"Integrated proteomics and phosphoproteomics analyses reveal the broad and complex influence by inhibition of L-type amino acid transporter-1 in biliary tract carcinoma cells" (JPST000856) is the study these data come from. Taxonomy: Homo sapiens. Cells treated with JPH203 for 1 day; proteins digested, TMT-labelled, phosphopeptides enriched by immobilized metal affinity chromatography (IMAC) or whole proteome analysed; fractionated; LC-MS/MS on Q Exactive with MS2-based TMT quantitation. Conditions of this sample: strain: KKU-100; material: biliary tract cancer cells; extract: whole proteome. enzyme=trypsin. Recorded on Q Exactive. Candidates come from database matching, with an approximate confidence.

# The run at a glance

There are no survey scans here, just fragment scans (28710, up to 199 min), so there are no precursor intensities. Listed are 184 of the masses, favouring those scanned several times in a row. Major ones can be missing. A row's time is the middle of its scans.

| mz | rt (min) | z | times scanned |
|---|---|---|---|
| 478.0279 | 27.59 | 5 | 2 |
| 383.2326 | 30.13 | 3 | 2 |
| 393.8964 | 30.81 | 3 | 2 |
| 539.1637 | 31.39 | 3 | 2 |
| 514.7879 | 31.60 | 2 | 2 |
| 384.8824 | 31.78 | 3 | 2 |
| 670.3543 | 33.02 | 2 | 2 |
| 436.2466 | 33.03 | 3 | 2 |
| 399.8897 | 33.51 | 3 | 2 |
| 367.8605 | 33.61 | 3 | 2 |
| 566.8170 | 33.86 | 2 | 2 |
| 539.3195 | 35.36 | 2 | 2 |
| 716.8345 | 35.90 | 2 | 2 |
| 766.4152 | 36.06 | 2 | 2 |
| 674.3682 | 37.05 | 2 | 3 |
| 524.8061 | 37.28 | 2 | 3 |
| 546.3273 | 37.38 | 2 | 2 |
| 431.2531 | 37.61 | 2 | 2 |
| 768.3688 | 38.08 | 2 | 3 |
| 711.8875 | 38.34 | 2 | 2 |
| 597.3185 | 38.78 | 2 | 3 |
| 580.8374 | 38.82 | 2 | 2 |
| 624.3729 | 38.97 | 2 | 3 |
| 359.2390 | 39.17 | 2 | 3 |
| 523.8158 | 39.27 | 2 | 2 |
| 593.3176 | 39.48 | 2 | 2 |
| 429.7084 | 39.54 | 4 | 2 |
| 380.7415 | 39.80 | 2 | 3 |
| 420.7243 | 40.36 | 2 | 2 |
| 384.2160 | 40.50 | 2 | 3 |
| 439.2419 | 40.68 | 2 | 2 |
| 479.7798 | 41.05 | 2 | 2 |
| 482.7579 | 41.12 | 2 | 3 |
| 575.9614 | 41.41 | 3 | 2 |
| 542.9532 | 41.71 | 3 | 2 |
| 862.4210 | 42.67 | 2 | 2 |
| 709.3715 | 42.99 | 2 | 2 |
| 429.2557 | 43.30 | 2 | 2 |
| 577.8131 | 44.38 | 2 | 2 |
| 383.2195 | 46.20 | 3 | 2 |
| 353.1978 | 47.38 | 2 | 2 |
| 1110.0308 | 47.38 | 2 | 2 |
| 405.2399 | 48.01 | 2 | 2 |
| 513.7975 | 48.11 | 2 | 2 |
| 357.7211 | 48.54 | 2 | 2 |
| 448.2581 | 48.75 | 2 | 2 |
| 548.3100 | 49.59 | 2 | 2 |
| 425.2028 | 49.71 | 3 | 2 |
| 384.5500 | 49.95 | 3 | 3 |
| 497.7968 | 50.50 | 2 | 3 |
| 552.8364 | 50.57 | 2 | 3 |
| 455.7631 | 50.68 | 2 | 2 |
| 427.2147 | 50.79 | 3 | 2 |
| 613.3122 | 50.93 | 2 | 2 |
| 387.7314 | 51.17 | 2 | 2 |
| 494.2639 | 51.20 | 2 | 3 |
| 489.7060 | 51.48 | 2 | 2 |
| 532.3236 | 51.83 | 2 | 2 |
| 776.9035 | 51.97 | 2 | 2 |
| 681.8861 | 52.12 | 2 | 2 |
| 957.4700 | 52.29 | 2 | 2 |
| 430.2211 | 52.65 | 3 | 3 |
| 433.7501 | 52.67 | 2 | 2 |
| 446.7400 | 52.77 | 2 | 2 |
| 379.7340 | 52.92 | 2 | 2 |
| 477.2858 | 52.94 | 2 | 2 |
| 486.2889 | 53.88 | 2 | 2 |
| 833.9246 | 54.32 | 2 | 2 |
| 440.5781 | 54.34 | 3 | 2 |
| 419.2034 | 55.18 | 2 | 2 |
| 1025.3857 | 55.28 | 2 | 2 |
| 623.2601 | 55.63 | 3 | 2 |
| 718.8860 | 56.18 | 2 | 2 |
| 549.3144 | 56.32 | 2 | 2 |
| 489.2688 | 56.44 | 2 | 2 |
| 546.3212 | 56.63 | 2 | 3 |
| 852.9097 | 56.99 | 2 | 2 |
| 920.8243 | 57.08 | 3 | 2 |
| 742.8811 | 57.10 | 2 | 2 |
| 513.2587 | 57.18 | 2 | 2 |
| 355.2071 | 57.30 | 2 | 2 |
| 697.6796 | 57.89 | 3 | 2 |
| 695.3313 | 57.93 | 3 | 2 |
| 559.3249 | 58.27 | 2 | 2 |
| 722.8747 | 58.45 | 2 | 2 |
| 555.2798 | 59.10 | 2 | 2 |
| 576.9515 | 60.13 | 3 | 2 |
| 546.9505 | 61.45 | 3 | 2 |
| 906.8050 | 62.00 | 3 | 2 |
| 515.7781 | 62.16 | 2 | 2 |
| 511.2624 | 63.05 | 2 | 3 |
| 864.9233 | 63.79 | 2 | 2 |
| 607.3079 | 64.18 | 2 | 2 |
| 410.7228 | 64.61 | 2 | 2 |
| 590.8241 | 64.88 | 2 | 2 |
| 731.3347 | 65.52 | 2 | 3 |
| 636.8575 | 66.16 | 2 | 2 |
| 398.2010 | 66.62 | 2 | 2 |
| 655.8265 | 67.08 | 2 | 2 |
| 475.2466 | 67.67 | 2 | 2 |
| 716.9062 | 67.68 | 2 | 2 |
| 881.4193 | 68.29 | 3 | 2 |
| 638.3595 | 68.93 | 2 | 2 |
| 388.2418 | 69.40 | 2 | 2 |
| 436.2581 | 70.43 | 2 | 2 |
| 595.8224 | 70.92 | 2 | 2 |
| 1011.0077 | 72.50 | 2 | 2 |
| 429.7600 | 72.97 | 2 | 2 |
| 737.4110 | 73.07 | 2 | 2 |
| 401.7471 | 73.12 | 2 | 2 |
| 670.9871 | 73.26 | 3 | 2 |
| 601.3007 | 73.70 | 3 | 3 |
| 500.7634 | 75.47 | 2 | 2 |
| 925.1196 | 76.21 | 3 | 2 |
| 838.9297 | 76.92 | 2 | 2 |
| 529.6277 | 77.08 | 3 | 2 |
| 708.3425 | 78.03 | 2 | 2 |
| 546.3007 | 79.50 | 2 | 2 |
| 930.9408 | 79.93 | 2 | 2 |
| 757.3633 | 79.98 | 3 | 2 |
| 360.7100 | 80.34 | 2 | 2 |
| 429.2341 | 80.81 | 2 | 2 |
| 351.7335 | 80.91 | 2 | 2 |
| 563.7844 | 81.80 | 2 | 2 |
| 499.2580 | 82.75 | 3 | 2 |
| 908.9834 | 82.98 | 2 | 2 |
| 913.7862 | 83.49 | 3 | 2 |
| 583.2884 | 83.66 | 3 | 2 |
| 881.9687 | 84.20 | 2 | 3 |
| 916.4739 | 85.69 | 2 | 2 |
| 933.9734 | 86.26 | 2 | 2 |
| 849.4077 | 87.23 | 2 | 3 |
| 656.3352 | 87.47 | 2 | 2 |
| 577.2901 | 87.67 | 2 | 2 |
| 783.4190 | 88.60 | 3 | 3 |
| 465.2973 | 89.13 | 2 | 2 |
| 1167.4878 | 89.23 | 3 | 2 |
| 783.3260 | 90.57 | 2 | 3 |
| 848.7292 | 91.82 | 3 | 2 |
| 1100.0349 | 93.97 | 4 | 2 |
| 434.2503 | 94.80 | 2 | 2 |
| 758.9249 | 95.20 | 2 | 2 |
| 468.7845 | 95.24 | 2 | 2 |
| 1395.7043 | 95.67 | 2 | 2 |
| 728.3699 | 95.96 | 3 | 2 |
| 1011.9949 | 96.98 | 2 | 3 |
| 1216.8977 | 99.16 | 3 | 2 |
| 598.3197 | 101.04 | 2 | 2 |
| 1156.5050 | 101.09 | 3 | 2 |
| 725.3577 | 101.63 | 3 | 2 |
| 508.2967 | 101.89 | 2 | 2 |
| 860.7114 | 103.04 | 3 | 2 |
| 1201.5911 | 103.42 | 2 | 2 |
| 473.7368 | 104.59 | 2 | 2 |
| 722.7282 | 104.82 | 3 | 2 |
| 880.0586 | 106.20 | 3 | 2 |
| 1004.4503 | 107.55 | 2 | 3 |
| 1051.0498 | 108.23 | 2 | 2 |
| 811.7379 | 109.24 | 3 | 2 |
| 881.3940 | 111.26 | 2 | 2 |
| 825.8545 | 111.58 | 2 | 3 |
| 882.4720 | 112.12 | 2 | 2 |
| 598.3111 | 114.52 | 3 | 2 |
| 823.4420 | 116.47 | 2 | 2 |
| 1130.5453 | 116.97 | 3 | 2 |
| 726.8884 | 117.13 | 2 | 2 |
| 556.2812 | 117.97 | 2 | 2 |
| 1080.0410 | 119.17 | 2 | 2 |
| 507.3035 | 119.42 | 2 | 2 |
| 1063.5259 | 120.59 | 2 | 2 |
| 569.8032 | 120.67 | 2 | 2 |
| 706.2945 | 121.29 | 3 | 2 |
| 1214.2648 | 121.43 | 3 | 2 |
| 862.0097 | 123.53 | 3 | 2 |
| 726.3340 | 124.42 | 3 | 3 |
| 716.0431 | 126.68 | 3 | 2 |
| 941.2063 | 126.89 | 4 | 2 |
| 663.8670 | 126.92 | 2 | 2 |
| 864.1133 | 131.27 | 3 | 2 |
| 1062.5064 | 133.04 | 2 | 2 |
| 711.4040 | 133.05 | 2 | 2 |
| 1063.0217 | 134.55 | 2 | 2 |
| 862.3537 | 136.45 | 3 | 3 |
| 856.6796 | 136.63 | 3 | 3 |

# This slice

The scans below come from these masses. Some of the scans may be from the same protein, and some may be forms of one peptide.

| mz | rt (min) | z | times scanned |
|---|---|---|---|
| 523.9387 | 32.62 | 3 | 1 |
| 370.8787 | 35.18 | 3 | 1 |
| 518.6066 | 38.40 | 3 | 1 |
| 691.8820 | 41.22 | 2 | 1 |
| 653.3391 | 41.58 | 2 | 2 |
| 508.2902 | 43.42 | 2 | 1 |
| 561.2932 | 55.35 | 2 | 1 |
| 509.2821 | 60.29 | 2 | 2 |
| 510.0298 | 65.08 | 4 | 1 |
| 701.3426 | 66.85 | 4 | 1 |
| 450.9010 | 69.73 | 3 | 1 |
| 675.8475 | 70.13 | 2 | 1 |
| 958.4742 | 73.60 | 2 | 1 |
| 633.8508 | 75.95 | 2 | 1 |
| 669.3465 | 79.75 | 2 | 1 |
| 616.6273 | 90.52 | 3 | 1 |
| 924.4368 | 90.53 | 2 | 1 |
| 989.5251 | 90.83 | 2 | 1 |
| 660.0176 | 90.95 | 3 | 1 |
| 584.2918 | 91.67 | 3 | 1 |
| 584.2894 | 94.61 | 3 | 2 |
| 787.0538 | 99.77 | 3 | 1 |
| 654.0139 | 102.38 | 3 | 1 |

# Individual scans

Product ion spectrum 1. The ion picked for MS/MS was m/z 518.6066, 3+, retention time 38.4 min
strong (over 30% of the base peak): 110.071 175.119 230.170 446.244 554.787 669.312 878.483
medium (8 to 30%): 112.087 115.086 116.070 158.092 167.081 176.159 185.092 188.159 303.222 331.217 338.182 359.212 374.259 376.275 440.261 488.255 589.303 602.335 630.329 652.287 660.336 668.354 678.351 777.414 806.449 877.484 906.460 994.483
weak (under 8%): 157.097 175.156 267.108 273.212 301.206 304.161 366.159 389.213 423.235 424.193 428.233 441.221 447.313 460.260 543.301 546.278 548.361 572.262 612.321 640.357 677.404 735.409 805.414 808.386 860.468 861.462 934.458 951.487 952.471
Proposed sequence: [TMT6plex]-TDPSVRPMHER
P(correct): 0.99
Close rivals: none
Source protein: OCIA domain-containing protein 1 (OCIAD1, Q9NX40)
Interpreted peaks:
ion	m/z
immonium H	110.071
immonium R-NH3	112.087
int PS-CO	157.097
y1-NH3	158.092
int PS-H2O	167.081
y1	175.119
int PS	185.092
intact tag	230.170
int HE	267.108
a1	303.222
y2	304.161
b1	331.217
int PMH	366.159
y3-NH3	424.193
b2-H2O	428.233
int PSVR	440.261
y3	441.221
b2	446.244
b3	543.301
y9-NH3²⁺	546.278
y9²⁺	554.787
y4	572.262
a4	602.335
b4-H2O	612.321
b4	630.329
y5-NH3	652.287
int PSVRPM	668.354
y5	669.312
y6-NH3	808.386
y8-NH3	994.483

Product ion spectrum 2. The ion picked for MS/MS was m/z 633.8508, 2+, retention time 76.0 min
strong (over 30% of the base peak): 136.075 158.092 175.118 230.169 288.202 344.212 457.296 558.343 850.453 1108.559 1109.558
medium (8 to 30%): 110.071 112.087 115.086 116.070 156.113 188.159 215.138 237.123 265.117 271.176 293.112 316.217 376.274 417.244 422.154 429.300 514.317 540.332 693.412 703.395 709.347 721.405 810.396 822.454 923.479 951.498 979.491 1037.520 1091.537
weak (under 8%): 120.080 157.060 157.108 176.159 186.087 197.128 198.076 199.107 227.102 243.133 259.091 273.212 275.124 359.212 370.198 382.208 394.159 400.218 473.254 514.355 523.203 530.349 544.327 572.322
Proposed sequence: [TMT6plex]-NITYEELR
P(correct): 0.99
Close rivals: none
Source protein: OCIA domain-containing protein 1 (OCIAD1, Q9NX40)
Interpreted peaks:
ion	m/z
immonium R-NH3	112.087
immonium Y	136.075
y1-H2O	157.108
y1-NH3	158.092
y1	175.118
int IT-H2O	197.128
int IT	215.138
intact tag	230.169
int TY-CO	237.123
int EL	243.133
int EE	259.091
int TY	265.117
y2-NH3	271.176
y2	288.202
int YE	293.112
a1	316.217
b1	344.212
int TYE	394.159
y3-NH3	400.218
y3	417.244
int YEE	422.154
a2	429.300
b2	457.296
int TYEE	523.203
a3	530.349
b3-H2O	540.332
b3	558.343
a4	693.412
b4-H2O	703.395
y5	709.347
b4	721.405
y6	810.396
a5	822.454
b5	850.453
y7	923.479
a6	951.498
b6	979.491

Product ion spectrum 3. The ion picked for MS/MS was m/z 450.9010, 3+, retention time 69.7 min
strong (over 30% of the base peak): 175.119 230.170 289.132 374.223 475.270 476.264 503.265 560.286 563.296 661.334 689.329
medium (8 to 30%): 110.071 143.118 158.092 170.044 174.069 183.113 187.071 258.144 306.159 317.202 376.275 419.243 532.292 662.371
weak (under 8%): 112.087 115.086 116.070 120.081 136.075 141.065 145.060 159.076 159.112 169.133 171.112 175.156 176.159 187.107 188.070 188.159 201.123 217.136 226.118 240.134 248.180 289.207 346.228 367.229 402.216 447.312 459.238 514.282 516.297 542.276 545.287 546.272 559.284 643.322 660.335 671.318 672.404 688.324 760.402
Proposed sequence: [TMT6plex]-SGEGEVSGLMR
P(correct): 0.99
Close rivals: none
Source protein: Transcription intermediary factor 1-beta (TRIM28, Q13263)
Interpreted peaks:
ion	m/z
immonium R-NH3	112.087
int GL-CO	143.118
int SG	145.060
y1-NH3	158.092
int GE-CO	159.076
int VS-CO	159.112
int GL	171.112
y1	175.119
int GE	187.071
int VS	187.107
intact tag	230.170
int SGL-H2O	240.134
int SGL	258.144
y2-NH3	289.132
a1	289.207
y2	306.159
b1	317.202
a2	346.228
b2	374.223
y3-NH3	402.216
y3	419.243
y4-NH3	459.238
a3	475.270
y4	476.264
b3	503.265
a4	532.292
b4-H2O	542.276
y5-H2O	545.287
y5-NH3	546.272
b4	560.286
y5	563.296
a5	661.334
y6	662.371
b5-H2O	671.318
b5	689.329

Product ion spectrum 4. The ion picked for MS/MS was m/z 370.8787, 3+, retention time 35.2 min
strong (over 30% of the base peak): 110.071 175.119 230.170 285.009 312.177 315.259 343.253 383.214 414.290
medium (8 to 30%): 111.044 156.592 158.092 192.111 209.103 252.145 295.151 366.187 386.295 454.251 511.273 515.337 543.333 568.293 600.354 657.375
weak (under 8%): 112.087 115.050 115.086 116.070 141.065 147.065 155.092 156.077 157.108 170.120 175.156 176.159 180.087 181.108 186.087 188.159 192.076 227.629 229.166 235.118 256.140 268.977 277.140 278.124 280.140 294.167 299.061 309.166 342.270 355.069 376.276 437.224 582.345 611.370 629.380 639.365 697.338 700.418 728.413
Proposed sequence: [TMT6plex]-IAEGGAAHR
P(correct): 0.99
Close rivals: none
Source protein: Protein scribble homolog (SCRIB, Q14160)
Interpreted peaks:
ion	m/z
immonium H	110.071
immonium R-NH3	112.087
int GG	115.050
y2²⁺	156.592
y1-H2O	157.108
y1-NH3	158.092
y1	175.119
int AH-CO	181.108
int GGA	186.087
y3²⁺	192.111
int AH	209.103
y4²⁺	227.629
intact tag	230.170
y5²⁺	256.140
int AAH	280.140
y2-H2O	294.167
y2-NH3	295.151
y2	312.177
a1	315.259
b1	343.253
y3-NH3	366.187
y3	383.214
a2	386.295
b2	414.290
y4-NH3	437.224
y4	454.251
y5	511.273
a3	515.337
b3	543.333
y6	568.293
b4-H2O	582.345
b4	600.354
a5	629.380
b5-H2O	639.365
b5	657.375
y7	697.338
a6	700.418
b6	728.413

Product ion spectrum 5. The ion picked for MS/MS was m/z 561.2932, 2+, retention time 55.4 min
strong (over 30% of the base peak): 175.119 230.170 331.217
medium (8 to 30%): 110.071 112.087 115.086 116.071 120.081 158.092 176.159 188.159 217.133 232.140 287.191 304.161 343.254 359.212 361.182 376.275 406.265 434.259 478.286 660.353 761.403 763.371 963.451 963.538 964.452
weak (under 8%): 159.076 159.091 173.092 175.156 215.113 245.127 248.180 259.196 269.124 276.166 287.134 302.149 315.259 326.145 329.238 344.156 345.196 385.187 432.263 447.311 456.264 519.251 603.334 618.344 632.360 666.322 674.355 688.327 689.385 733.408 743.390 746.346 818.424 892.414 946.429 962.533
Proposed sequence: [TMT6plex]-EPFGTEGR
P(correct): 0.99
Close rivals: none
Source protein: Glucose-6-phosphate 1-dehydrogenase (G6PD, P11413)
Interpreted peaks:
ion	m/z
immonium R-NH3	112.087
immonium F	120.081
y1-NH3	158.092
y1	175.119
y2-NH3	215.113
intact tag	230.170
y2	232.140
int PFG	302.149
a1	331.217
y3-NH3	344.156
b1	359.212
y3	361.182
b2	456.264
y5	519.251
b3	603.334
a4	632.360
b4	660.353
y6	666.322
a5	733.408
b5-H2O	743.390
y7-NH3	746.346
b5	761.403
y7	763.371

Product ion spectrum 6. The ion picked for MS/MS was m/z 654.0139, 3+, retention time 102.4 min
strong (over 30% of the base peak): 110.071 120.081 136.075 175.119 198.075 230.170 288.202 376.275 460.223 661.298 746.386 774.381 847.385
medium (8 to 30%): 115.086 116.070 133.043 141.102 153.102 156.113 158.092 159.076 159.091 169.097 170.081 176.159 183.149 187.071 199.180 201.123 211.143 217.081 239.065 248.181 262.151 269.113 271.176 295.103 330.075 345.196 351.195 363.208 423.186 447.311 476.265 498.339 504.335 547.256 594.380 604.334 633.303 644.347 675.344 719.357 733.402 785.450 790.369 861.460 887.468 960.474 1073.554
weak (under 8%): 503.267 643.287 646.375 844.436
Proposed sequence: [TMT6plex]-DN[Deamidated]SNIILLGDSQGDLR
P(correct): 0.99
Close rivals: none
Source protein: Cytosolic 5'-nucleotidase 3A (NT5C3A, Q9H0P0)
Interpreted peaks:
ion	m/z
y1-NH3	158.092
y1	175.119
intact tag	230.170
y2-NH3	271.176
y2	288.202
b1	345.196
b2	460.223
b3	547.256
a4	633.303
b4-H2O	643.287
b4	661.298
y6	675.344
a5	746.386
b5	774.381
y7	790.369
y8	847.385
b6	887.468
y9	960.474
y10	1073.554

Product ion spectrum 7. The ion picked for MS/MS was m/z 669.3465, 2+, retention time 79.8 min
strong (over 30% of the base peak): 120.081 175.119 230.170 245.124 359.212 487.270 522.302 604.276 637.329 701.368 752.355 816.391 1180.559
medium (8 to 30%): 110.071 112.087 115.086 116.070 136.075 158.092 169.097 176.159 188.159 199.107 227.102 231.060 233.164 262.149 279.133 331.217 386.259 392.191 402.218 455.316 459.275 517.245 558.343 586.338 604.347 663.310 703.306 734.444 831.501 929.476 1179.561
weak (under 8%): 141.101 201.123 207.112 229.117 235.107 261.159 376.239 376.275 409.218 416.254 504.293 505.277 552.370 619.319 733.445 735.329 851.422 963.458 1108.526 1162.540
Proposed sequence: [TMT6plex]-GDDEGIFISR
P(correct): 0.99
Close rivals: none
Source protein: Protein scribble homolog (SCRIB, Q14160)
Interpreted peaks:
ion	m/z
immonium R-NH3	112.087
immonium F	120.081
y1-NH3	158.092
y1	175.119
intact tag	230.170
y2-NH3	245.124
y2	262.149
b2	402.218
y4-H2O	504.293
y4-NH3	505.277
b3	517.245
y4	522.302
b5	703.306
b6	816.391
b7	963.458

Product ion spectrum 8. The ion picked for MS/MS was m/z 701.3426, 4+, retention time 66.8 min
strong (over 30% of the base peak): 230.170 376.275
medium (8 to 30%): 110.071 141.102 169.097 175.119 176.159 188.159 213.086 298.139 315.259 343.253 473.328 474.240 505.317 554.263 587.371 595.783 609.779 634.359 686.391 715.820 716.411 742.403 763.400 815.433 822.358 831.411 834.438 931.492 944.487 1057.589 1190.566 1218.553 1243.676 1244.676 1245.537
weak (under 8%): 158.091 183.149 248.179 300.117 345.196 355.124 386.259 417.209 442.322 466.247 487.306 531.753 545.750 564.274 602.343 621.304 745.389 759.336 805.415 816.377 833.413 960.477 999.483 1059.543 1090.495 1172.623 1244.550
Proposed sequence: [TMT6plex]-RSEAC[Carbamidomethyl]PC[Carbamidomethyl]QPDSGSPLPAEEEK[TMT6plex]
P(correct): 0.99
Close rivals: none
Source protein: Protein scribble homolog (SCRIB, Q14160)
Interpreted peaks:
ion	m/z
intact tag	230.170
int PAE	298.139
int PDS	300.117
y1	376.275
b5²⁺	417.209
y6²⁺	466.247
y2-H2O	487.306
y2	505.317
b7²⁺	545.750
b3	602.343
b8²⁺	609.779
y3	634.359
b10²⁺	715.820
y4-H2O	745.389
b11²⁺	759.336
y4	763.400
a5	805.415
b5-NH3	816.377
b13-H2O²⁺	822.358
b5	833.413
y5	834.438
y6	931.492
b7	1090.495
b8	1218.553
Another precursor seems to contribute: [TMT6plex]-IVEDEPNK[TMT6plex], 2+, precursor 701.40. Ions: b2 442.322, y3 587.371, b4 686.391, y4 716.411, b5 815.433, y6 960.477, y7 1059.543

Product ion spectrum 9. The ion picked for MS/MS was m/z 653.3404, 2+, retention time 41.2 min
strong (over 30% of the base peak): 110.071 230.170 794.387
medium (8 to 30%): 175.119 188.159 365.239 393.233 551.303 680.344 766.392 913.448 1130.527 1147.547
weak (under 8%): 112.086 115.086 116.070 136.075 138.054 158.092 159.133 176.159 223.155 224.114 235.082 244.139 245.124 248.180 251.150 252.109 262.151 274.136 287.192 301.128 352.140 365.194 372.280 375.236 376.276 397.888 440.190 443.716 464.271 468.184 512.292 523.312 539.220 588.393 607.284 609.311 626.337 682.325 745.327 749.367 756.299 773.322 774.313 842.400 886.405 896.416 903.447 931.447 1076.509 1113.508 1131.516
Proposed sequence: [TMT6plex]-YASENHLSR
P(correct): 0.99
Close rivals: none
Source protein: Transmembrane 4 L6 family member 1 (TM4SF1, P30408)
Interpreted peaks:
ion	m/z
immonium H	110.071
immonium R-NH3	112.086
immonium Y	136.075
y1-NH3	158.092
y1	175.119
int HL-CO	223.155
int NH-CO	224.114
intact tag	230.170
y2-H2O	244.139
y2-NH3	245.124
int HL	251.150
int NH	252.109
y2	262.151
int NHL	365.194
a1	365.239
y3	375.236
b1	393.233
b2	464.271
int SENH	468.184
y4	512.292
a3	523.312
b3	551.303
y5-NH3	609.311
y5	626.337
b4	680.344
a5	766.392
b5	794.387
y8-NH3	896.416
a6	903.447
y8	913.448
b6	931.447

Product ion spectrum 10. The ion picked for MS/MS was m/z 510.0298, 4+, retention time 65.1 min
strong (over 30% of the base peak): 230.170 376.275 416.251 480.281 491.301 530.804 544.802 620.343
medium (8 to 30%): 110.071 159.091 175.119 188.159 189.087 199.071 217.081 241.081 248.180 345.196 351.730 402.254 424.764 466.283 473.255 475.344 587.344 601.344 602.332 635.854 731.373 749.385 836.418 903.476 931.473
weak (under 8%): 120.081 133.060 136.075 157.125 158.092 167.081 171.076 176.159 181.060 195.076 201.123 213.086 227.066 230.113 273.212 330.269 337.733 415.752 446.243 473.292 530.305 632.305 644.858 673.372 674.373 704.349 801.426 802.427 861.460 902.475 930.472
Proposed sequence: [TMT6plex]-DK[TMT6plex]EQELSEEDK[TMT6plex]
P(correct): 0.99
Close rivals: none
Source protein: 26S proteasome non-ATPase regulatory subunit 2 (PSMD2, Q13200)
Interpreted peaks:
ion	m/z
int SE-CO	189.087
int SE-H2O	199.071
int LS	201.123
int SE	217.081
intact tag	230.170
b1	345.196
b2²⁺	351.730
y1	376.275
b3²⁺	416.251
y2-H2O	473.292
b4²⁺	480.281
y2	491.301
b5²⁺	544.802
b6²⁺	601.344
y3-H2O	602.332
y3	620.343
b7-H2O²⁺	635.854
b7²⁺	644.858
y4-H2O	731.373
y4	749.385
y5	836.418

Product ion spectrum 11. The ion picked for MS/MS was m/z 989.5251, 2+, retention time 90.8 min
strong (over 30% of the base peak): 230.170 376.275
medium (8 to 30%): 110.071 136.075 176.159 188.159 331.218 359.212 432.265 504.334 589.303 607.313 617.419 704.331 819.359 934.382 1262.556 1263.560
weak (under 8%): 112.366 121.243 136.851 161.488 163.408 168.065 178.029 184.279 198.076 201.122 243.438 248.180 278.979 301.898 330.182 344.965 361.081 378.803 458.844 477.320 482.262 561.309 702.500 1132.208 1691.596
Proposed sequence: [TMT6plex]-ETEN[Deamidated]DDLTNVIQK[TMT6plex]
P(correct): 0.99
Close rivals: none
Source protein: Importin-7 (IPO7, O95373)
Interpreted peaks:
ion	m/z
intact tag	230.170
a1	331.218
b1	359.212
y1	376.275
a2	432.265
y2	504.334
a3	561.309
b3	589.303
y3	617.419
b4	704.331
b5	819.359
b6	934.382
b9	1262.556
b9 iso1	1263.560

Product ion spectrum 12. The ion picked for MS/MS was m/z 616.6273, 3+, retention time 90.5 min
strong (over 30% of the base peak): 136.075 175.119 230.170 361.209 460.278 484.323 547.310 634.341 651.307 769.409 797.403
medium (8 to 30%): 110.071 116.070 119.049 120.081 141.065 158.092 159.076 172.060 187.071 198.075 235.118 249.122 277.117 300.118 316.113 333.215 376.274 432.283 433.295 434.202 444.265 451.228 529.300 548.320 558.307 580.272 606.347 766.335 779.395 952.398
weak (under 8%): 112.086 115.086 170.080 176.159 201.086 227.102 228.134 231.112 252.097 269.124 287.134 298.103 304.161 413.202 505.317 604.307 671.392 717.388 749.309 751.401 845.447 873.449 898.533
Proposed sequence: [TMT6plex]-MVSSYVGEN[Deamidated]AEFER
P(correct): 0.99
Close rivals: none
Source protein: Succinyl-CoA:3-ketoacid coenzyme A transferase 1, mitochondrial (OXCT1, P55809)
Interpreted peaks:
ion	m/z
immonium R-NH3	112.086
immonium F	120.081
immonium Y	136.075
y1-NH3	158.092
int GE-CO	159.076
y1	175.119
int GE	187.071
int AE	201.086
intact tag	230.170
int EF-CO	249.122
int EF	277.117
y2-NH3	287.134
int EN[Deamidated]A-H2O	298.103
y2	304.161
int EN[Deamidated]A	316.113
a1	333.215
b1	361.209
a2	432.283
y3-NH3	434.202
y3	451.228
b2	460.278
b3-H2O	529.300
b3	547.310
y4	580.272
a4	606.347
b4	634.341
y5	651.307
y6-NH3	749.309
y6	766.335
a5	769.409
b5-H2O	779.395
b5	797.403
y8	952.398

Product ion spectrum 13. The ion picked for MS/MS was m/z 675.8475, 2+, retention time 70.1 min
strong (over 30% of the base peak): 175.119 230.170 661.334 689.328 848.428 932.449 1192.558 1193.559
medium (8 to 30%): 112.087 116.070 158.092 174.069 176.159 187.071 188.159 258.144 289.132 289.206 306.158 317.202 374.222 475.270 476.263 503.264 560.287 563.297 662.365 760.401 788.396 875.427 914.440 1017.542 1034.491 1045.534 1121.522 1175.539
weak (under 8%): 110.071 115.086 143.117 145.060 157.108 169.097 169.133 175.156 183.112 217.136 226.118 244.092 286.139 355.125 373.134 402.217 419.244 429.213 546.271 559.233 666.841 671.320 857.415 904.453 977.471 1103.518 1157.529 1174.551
Same neutral mass as scan 3, at another charge and at about the same time. Shared peaks include scan 3's b4, b5, y1, y2, y3, y4, y5 and y6.
Proposed sequence: [TMT6plex]-SGEGEVSGLMR
P(correct): 0.99
Close rivals: none
Source protein: Transcription intermediary factor 1-beta (TRIM28, Q13263)
Interpreted peaks:
ion	m/z
immonium R-NH3	112.087
int SG	145.060
y1-H2O	157.108
y1-NH3	158.092
y1	175.119
int GE	187.071
intact tag	230.170
int GEG	244.092
int SGL	258.144
int GEV	286.139
y2-NH3	289.132
a1	289.206
y2	306.158
b1	317.202
int GEGE	373.134
b2	374.222
y3-NH3	402.217
y3	419.244
a3	475.270
y4	476.263
b3	503.264
y5-NH3	546.271
b4	560.287
y5	563.297
a5	661.334
y6	662.365
p-H2O²⁺	666.841
b5-H2O	671.320
b5	689.328
a6	760.401
b6	788.396
y8	848.428
b7-H2O	857.415
b7	875.427
a8	904.453
b8-H2O	914.440
b8	932.449
y9	977.471
a9	1017.542
y10	1034.491
b9	1045.534

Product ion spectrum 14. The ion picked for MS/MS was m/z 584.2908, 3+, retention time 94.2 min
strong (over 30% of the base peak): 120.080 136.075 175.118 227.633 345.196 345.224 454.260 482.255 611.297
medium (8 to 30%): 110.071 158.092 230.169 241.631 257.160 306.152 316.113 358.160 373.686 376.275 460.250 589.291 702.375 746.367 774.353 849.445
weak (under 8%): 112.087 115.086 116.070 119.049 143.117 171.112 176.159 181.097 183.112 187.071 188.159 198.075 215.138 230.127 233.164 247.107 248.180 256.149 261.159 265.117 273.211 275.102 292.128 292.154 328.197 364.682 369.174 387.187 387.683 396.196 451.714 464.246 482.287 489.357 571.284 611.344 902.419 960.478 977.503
Proposed sequence: [TMT6plex]-DHQ[Deamidated]YQFLEDAVR
P(correct): 0.99
Close rivals: none
Source protein: Transcription intermediary factor 1-beta (TRIM28, Q13263)
Interpreted peaks:
ion	m/z
immonium H	110.071
immonium R-NH3	112.087
immonium F	120.080
immonium Y	136.075
int AV-CO	143.117
y1-NH3	158.092
int AV	171.112
y1	175.118
int DA	187.071
intact tag	230.169
int FL-CO	233.164
b2²⁺	241.631
y2-NH3	257.160
int FL	261.159
int YQ	292.128
b3²⁺	306.152
int EDA	316.113
y3-NH3	328.197
b1	345.196
y3	345.224
int LED	358.160
b4²⁺	387.683
b5²⁺	451.714
a2	454.260
y4	460.250
b2-H2O	464.246
b2	482.255
y5-H2O	571.284
y5	589.291
b3	611.297
y6	702.375
a4	746.367
b4	774.353
y7	849.445
b5	902.419
y8-NH3	960.478
y8	977.503

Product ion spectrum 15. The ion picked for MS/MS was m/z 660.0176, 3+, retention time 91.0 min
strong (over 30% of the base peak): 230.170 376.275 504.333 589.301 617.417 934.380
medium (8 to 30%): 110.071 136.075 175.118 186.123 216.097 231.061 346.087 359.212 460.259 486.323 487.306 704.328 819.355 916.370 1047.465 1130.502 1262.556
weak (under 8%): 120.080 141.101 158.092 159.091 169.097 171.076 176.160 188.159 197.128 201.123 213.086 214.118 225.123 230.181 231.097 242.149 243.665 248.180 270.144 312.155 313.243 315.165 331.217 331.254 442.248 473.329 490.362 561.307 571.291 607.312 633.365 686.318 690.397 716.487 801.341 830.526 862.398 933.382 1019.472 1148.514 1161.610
Same neutral mass as scan 11, at another charge and at about the same time. Recurring here: that scan's b3, b4, b5, b6, b9, y1, y2 and y3.
Proposed sequence: [TMT6plex]-ETEN[Deamidated]DDLTNVIQK[TMT6plex]
P(correct): 0.99
Close rivals: none
Source protein: Importin-7 (IPO7, O95373)
Interpreted peaks:
ion	m/z
int NV-CO	186.123
int TE-H2O	213.086
int NV	214.118
int TN	216.097
intact tag	230.170
int N[Deamidated]D	231.061
int TE	231.097
int IQ	242.149
int TNV	315.165
a1	331.217
int N[Deamidated]DD	346.087
b1	359.212
y1	376.275
b2-H2O	442.248
b2	460.259
y2-H2O	486.323
y2-NH3	487.306
y2	504.333
a3	561.307
b3-H2O	571.291
b3	589.301
y3	617.417
b4-H2O	686.318
b4	704.328
y4	716.487
b5-H2O	801.341
b5	819.355
y5	830.526
b6-H2O	916.370
b6	934.380
a7	1019.472
b7	1047.465
b8-H2O	1130.502
b8	1148.514
b9	1262.556

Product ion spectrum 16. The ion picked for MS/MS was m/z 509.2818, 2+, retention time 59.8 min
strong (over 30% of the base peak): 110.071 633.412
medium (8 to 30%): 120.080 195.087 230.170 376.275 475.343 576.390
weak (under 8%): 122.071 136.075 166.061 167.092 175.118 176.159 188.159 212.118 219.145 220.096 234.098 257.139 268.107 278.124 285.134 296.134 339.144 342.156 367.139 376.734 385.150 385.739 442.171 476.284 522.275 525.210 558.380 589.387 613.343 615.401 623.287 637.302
Proposed sequence: none found

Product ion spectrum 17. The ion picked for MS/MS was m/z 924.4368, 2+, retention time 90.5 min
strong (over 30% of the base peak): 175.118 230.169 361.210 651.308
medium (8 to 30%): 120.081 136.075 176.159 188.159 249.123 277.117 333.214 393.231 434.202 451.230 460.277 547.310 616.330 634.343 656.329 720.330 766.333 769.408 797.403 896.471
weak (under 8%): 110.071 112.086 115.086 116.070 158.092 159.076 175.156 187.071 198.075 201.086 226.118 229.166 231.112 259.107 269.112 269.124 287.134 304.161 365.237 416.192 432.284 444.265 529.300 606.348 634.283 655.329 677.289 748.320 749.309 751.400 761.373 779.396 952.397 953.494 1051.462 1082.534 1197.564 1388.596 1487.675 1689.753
The same neutral mass as scan 12, at another charge and at about the same time. Recurring here: that scan's b4, b5, y1, y2, y3, y5, y6 and y8.
Proposed sequence: [TMT6plex]-MVSSYVGEN[Deamidated]AEFER
P(correct): 0.99
Close rivals: none
Source protein: Succinyl-CoA:3-ketoacid coenzyme A transferase 1, mitochondrial (OXCT1, P55809)
Interpreted peaks:
ion	m/z
immonium R-NH3	112.086
immonium F	120.081
immonium Y	136.075
y1-NH3	158.092
int GE-CO	159.076
y1	175.118
int GE	187.071
int AE	201.086
intact tag	230.169
int EF-CO	249.123
int EF-H2O	259.107
int EF	277.117
y2-NH3	287.134
y2	304.161
a1	333.214
b1	361.210
a2	432.284
y3-NH3	434.202
y3	451.230
b2	460.277
b3-H2O	529.300
b3	547.310
a4	606.348
b4-H2O	616.330
y5-NH3	634.283
b4	634.343
y5	651.308
y6-H2O	748.320
y6-NH3	749.309
y6	766.333
a5	769.408
b5-H2O	779.396
b5	797.403
b6	896.471
y8	952.397
b7	953.494
y9	1051.462
b8	1082.534
b9	1197.564
y12	1388.596

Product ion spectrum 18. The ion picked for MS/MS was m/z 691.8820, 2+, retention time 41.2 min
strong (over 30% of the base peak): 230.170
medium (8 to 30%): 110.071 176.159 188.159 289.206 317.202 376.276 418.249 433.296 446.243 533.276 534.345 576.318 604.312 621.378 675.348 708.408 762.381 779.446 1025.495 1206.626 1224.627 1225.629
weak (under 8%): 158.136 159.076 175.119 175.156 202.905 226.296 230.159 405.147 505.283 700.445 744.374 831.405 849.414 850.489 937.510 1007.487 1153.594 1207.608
Proposed sequence: [TMT6plex]-SESAASSTGK[TMT6plex]
P(correct): 0.99
Close rivals: none
Source protein: Telomeric repeat-binding factor 2 (TERF2, Q15554)
Interpreted peaks:
ion	m/z
int SA	159.076
intact tag	230.170
a1	289.206
b1	317.202
y1	376.276
a2	418.249
y2	433.296
b2	446.243
a3	505.283
b3	533.276
y3	534.345
a4	576.318
b4	604.312
y4	621.378
b5	675.348
y5	708.408
b6-H2O	744.374
b6	762.381
y6	779.446
b7-H2O	831.405
b7	849.414
y7	850.489
y8	937.510
b9	1007.487

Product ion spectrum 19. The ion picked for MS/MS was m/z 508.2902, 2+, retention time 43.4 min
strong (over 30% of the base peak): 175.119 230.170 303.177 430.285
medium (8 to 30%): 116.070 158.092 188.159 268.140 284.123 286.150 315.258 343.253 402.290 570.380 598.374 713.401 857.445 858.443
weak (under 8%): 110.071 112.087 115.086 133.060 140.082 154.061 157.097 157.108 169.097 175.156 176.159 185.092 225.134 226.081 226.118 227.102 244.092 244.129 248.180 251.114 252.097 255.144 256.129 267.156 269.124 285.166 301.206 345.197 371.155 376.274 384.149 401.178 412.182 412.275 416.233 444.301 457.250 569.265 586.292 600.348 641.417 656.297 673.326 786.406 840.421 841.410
Proposed sequence: [TMT6plex]-LSPAN[Deamidated]QR
P(correct): 0.99
Close rivals: none
Source protein: Transcription intermediary factor 1-beta (TRIM28, Q13263)
Interpreted peaks:
ion	m/z
immonium R-NH3	112.087
int SP-CO	157.097
y1-H2O	157.108
y1-NH3	158.092
int PA	169.097
y1	175.119
int SP	185.092
intact tag	230.170
int N[Deamidated]Q	244.092
int SPA	256.129
int PAN[Deamidated]	284.123
y2-H2O	285.166
y2-NH3	286.150
y2	303.177
a1	315.258
b1	343.253
int SPAN[Deamidated]	371.155
y3-NH3	401.178
a2	402.290
int PAN[Deamidated]Q	412.182
b2-H2O	412.275
b2	430.285
y5-NH3	569.265
a4	570.380
y5	586.292
b4	598.374
y6-NH3	656.297
y6	673.326
b5	713.401

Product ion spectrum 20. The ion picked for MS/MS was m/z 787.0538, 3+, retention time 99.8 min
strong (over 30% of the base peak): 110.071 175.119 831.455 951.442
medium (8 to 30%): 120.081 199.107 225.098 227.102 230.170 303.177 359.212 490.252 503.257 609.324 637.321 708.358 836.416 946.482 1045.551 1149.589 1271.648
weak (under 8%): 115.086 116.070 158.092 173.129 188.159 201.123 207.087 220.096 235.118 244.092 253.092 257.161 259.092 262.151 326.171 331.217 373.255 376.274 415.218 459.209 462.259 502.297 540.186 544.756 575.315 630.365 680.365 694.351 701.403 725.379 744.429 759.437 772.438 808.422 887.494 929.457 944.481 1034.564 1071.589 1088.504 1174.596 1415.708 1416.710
Proposed sequence: [TMT6plex]-EMFAQDHPEVN[Deamidated]SLEEVVR
P(correct): 0.99
Close rivals: none
Source protein: NADP-dependent malic enzyme, mitochondrial (ME3, Q16798)
Interpreted peaks:
ion	m/z
immonium H	110.071
immonium F	120.081
y1-NH3	158.092
int SL-CO	173.129
y1	175.119
int PE-CO	199.107
int SL	201.123
int DH-CO	225.098
int PE	227.102
intact tag	230.170
int HP	235.118
int QD	244.092
int DH	253.092
y2-NH3	257.161
int EE	259.092
int PEV	326.171
a1	331.217
b1	359.212
y3	373.255
int VN[Deamidated]SL	415.218
int SLEE	459.209
a2	462.259
b2	490.252
y4	502.297
b7²⁺	544.756
a3	609.324
b3	637.321
a4	680.365
b4	708.358
y6	744.429
a5	808.422
y7	831.455
b5	836.416
y8-NH3	929.457
y8	946.482
b6	951.442
y9	1045.551
b7	1088.504
y10	1174.596
y11	1271.648

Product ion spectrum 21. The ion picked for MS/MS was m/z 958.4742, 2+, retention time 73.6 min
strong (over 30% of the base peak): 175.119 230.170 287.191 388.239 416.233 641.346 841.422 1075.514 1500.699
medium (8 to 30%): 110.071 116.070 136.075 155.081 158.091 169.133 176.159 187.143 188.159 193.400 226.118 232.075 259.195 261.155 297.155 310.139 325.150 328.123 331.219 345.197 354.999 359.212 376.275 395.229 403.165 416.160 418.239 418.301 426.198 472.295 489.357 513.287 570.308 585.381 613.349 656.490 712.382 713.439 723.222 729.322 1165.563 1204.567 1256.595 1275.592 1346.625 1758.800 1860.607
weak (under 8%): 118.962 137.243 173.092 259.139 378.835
Proposed sequence: [TMT6plex]-GEPGAAEPSAC[Carbamidomethyl]LEAATR
P(correct): 0.99
Close rivals: none
Source protein: Uncharacterized protein KIAA2013 (KIAA2013, Q8IYS2)
Interpreted peaks:
ion	m/z
int PG	155.081
y1-NH3	158.091
int AT	173.092
y1	175.119
int PGA	226.118
intact tag	230.170
int AC[Carbamidomethyl]	232.075
y2-NH3	259.139
a1	259.195
b1	287.191
int PGAA	297.155
a2	388.239
int C[Carbamidomethyl]LE	403.165
int PSAC[Carbamidomethyl]	416.160
b2	416.233
y4	418.239
int PGAAE	426.198
b3	513.287
b4	570.308
a5	613.349
b5	641.346
b6	712.382
b7	841.422
y10	1075.514
y11	1204.567
b11	1256.595
y12	1275.592
y13	1346.625
y15	1500.699

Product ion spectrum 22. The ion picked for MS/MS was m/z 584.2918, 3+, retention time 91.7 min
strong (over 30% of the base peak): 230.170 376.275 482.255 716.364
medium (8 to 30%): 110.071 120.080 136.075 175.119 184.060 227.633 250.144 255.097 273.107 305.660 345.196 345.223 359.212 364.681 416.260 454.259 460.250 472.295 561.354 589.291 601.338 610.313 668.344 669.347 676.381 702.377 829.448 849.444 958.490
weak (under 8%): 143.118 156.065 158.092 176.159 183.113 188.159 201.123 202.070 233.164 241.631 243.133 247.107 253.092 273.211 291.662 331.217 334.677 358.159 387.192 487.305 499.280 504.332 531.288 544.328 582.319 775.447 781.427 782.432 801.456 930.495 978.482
Same precursor as scan 14, but 3 min earlier. A modification may sit on another residue here, which would move the fragments between the two sites. Recurring here: scan 14's b2, b2²⁺, y1, y3, y4, y5, y6 and y7.
Proposed sequence: [TMT6plex]-DHQYQ[Deamidated]FLEDAVR
P(correct): 0.98
Close rivals: none
Source protein: Transcription intermediary factor 1-beta (TRIM28, Q13263)
Interpreted peaks:
ion	m/z
immonium H	110.071
immonium F	120.080
immonium Y	136.075
y1-NH3	158.092
y1	175.119
intact tag	230.170
b2²⁺	241.631
b3²⁺	305.660
b1	345.196
y3	345.223
int LED	358.159
b4²⁺	387.192
a2	454.259
y4	460.250
b2	482.255
a3	582.319
y5	589.291
b3	610.313
y6	702.377
y7	849.444
y8	978.482

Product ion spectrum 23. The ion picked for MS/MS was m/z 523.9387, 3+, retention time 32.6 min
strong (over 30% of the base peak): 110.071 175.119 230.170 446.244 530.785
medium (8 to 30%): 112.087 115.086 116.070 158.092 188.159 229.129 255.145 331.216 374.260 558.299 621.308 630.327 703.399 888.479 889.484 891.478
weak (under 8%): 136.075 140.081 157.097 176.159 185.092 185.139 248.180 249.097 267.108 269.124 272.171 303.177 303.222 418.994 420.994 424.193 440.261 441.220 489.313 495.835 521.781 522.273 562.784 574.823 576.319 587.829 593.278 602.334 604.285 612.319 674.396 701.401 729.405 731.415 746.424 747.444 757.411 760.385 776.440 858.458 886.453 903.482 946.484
Relative to scan 1, this peptide measures about 16.00 Da heavier. Recurring here: that scan's b1, b2, b4, y1 and y3. Shifted by that mass, divided by the ion's charge: that scan's y9²⁺ to 562.784.
Proposed sequence: [TMT6plex]-TDPSVRPM[Oxidation]HER
P(correct): 0.98
Close rivals: none
Source protein: OCIA domain-containing protein 1 (OCIAD1, Q9NX40)
Interpreted peaks:
ion	m/z
immonium H	110.071
immonium R-NH3	112.087
y1-NH3	158.092
y1	175.119
intact tag	230.170
a1	303.222
b1	331.216
y3-NH3	424.193
int PSVR	440.261
y3	441.220
b2	446.244
y9-CH4SO²⁺	530.785
y9²⁺	562.784
a4	602.334
b4-H2O	612.319
y5-CH4SO	621.308
b4	630.327

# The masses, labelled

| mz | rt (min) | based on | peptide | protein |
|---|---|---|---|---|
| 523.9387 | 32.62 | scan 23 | [TMT6plex]-TDPSVRPM[Oxidation]HER | OCIAD1 |
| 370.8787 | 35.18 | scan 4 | [TMT6plex]-IAEGGAAHR | SCRIB |
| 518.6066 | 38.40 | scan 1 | [TMT6plex]-TDPSVRPMHER | OCIAD1 |
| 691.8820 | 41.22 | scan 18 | [TMT6plex]-SESAASSTGK[TMT6plex] | TERF2 |
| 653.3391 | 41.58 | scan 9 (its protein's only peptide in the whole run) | [TMT6plex]-YASENHLSR | TM4SF1 (rests on one peptide) |
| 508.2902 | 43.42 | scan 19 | [TMT6plex]-LSPAN[Deamidated]QR | TRIM28 |
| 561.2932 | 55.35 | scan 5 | [TMT6plex]-EPFGTEGR | G6PD |
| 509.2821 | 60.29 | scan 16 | unknown | - |
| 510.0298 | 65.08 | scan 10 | [TMT6plex]-DK[TMT6plex]EQELSEEDK[TMT6plex] | PSMD2 |
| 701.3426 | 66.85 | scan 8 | [TMT6plex]-RSEAC[Carbamidomethyl]PC[Carbamidomethyl]QPDSGSPLPAEEEK[TMT6plex] | SCRIB |
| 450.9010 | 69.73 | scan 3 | [TMT6plex]-SGEGEVSGLMR | TRIM28 |
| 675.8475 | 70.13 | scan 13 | [TMT6plex]-SGEGEVSGLMR | TRIM28 |
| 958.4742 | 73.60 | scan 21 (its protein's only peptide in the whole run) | [TMT6plex]-GEPGAAEPSAC[Carbamidomethyl]LEAATR | KIAA2013 (rests on one peptide) |
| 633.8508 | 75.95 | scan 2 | [TMT6plex]-NITYEELR | OCIAD1 |
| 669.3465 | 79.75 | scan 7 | [TMT6plex]-GDDEGIFISR | SCRIB |
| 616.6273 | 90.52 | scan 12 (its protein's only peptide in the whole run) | [TMT6plex]-MVSSYVGEN[Deamidated]AEFER | OXCT1 (rests on one peptide) |
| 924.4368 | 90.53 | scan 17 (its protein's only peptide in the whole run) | [TMT6plex]-MVSSYVGEN[Deamidated]AEFER | OXCT1 (rests on one peptide) |
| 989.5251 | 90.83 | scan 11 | [TMT6plex]-ETEN[Deamidated]DDLTNVIQK[TMT6plex] | IPO7 |
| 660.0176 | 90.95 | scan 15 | [TMT6plex]-ETEN[Deamidated]DDLTNVIQK[TMT6plex] | IPO7 |
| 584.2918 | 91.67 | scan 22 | [TMT6plex]-DHQYQ[Deamidated]FLEDAVR | TRIM28 |
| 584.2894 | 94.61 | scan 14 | [TMT6plex]-DHQ[Deamidated]YQFLEDAVR | TRIM28 |
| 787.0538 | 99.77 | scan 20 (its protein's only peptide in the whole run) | [TMT6plex]-EMFAQDHPEVN[Deamidated]SLEEVVR | ME3 (rests on one peptide) |
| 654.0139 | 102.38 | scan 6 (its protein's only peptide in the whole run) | [TMT6plex]-DN[Deamidated]SNIILLGDSQGDLR | NT5C3A (rests on one peptide) |

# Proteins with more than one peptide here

- Scans 1, 2 and 23: 2 peptides of OCIA domain-containing protein 1 (OCIAD1, Q9NX40). These scans cover residues 196-203 and 218-228 of its 245 residues.
- Scans 3, 13, 14, 19 and 22: 3 peptides of Transcription intermediary factor 1-beta (TRIM28, Q13263). These scans cover residues 239-250, 473-483 and 696-702 of its 835 residues.
- Scans 4, 7 and 8: 3 peptides of Protein scribble homolog (SCRIB, Q14160). These scans cover residues 492-512, 753-762 and 897-905 of its 1655 residues.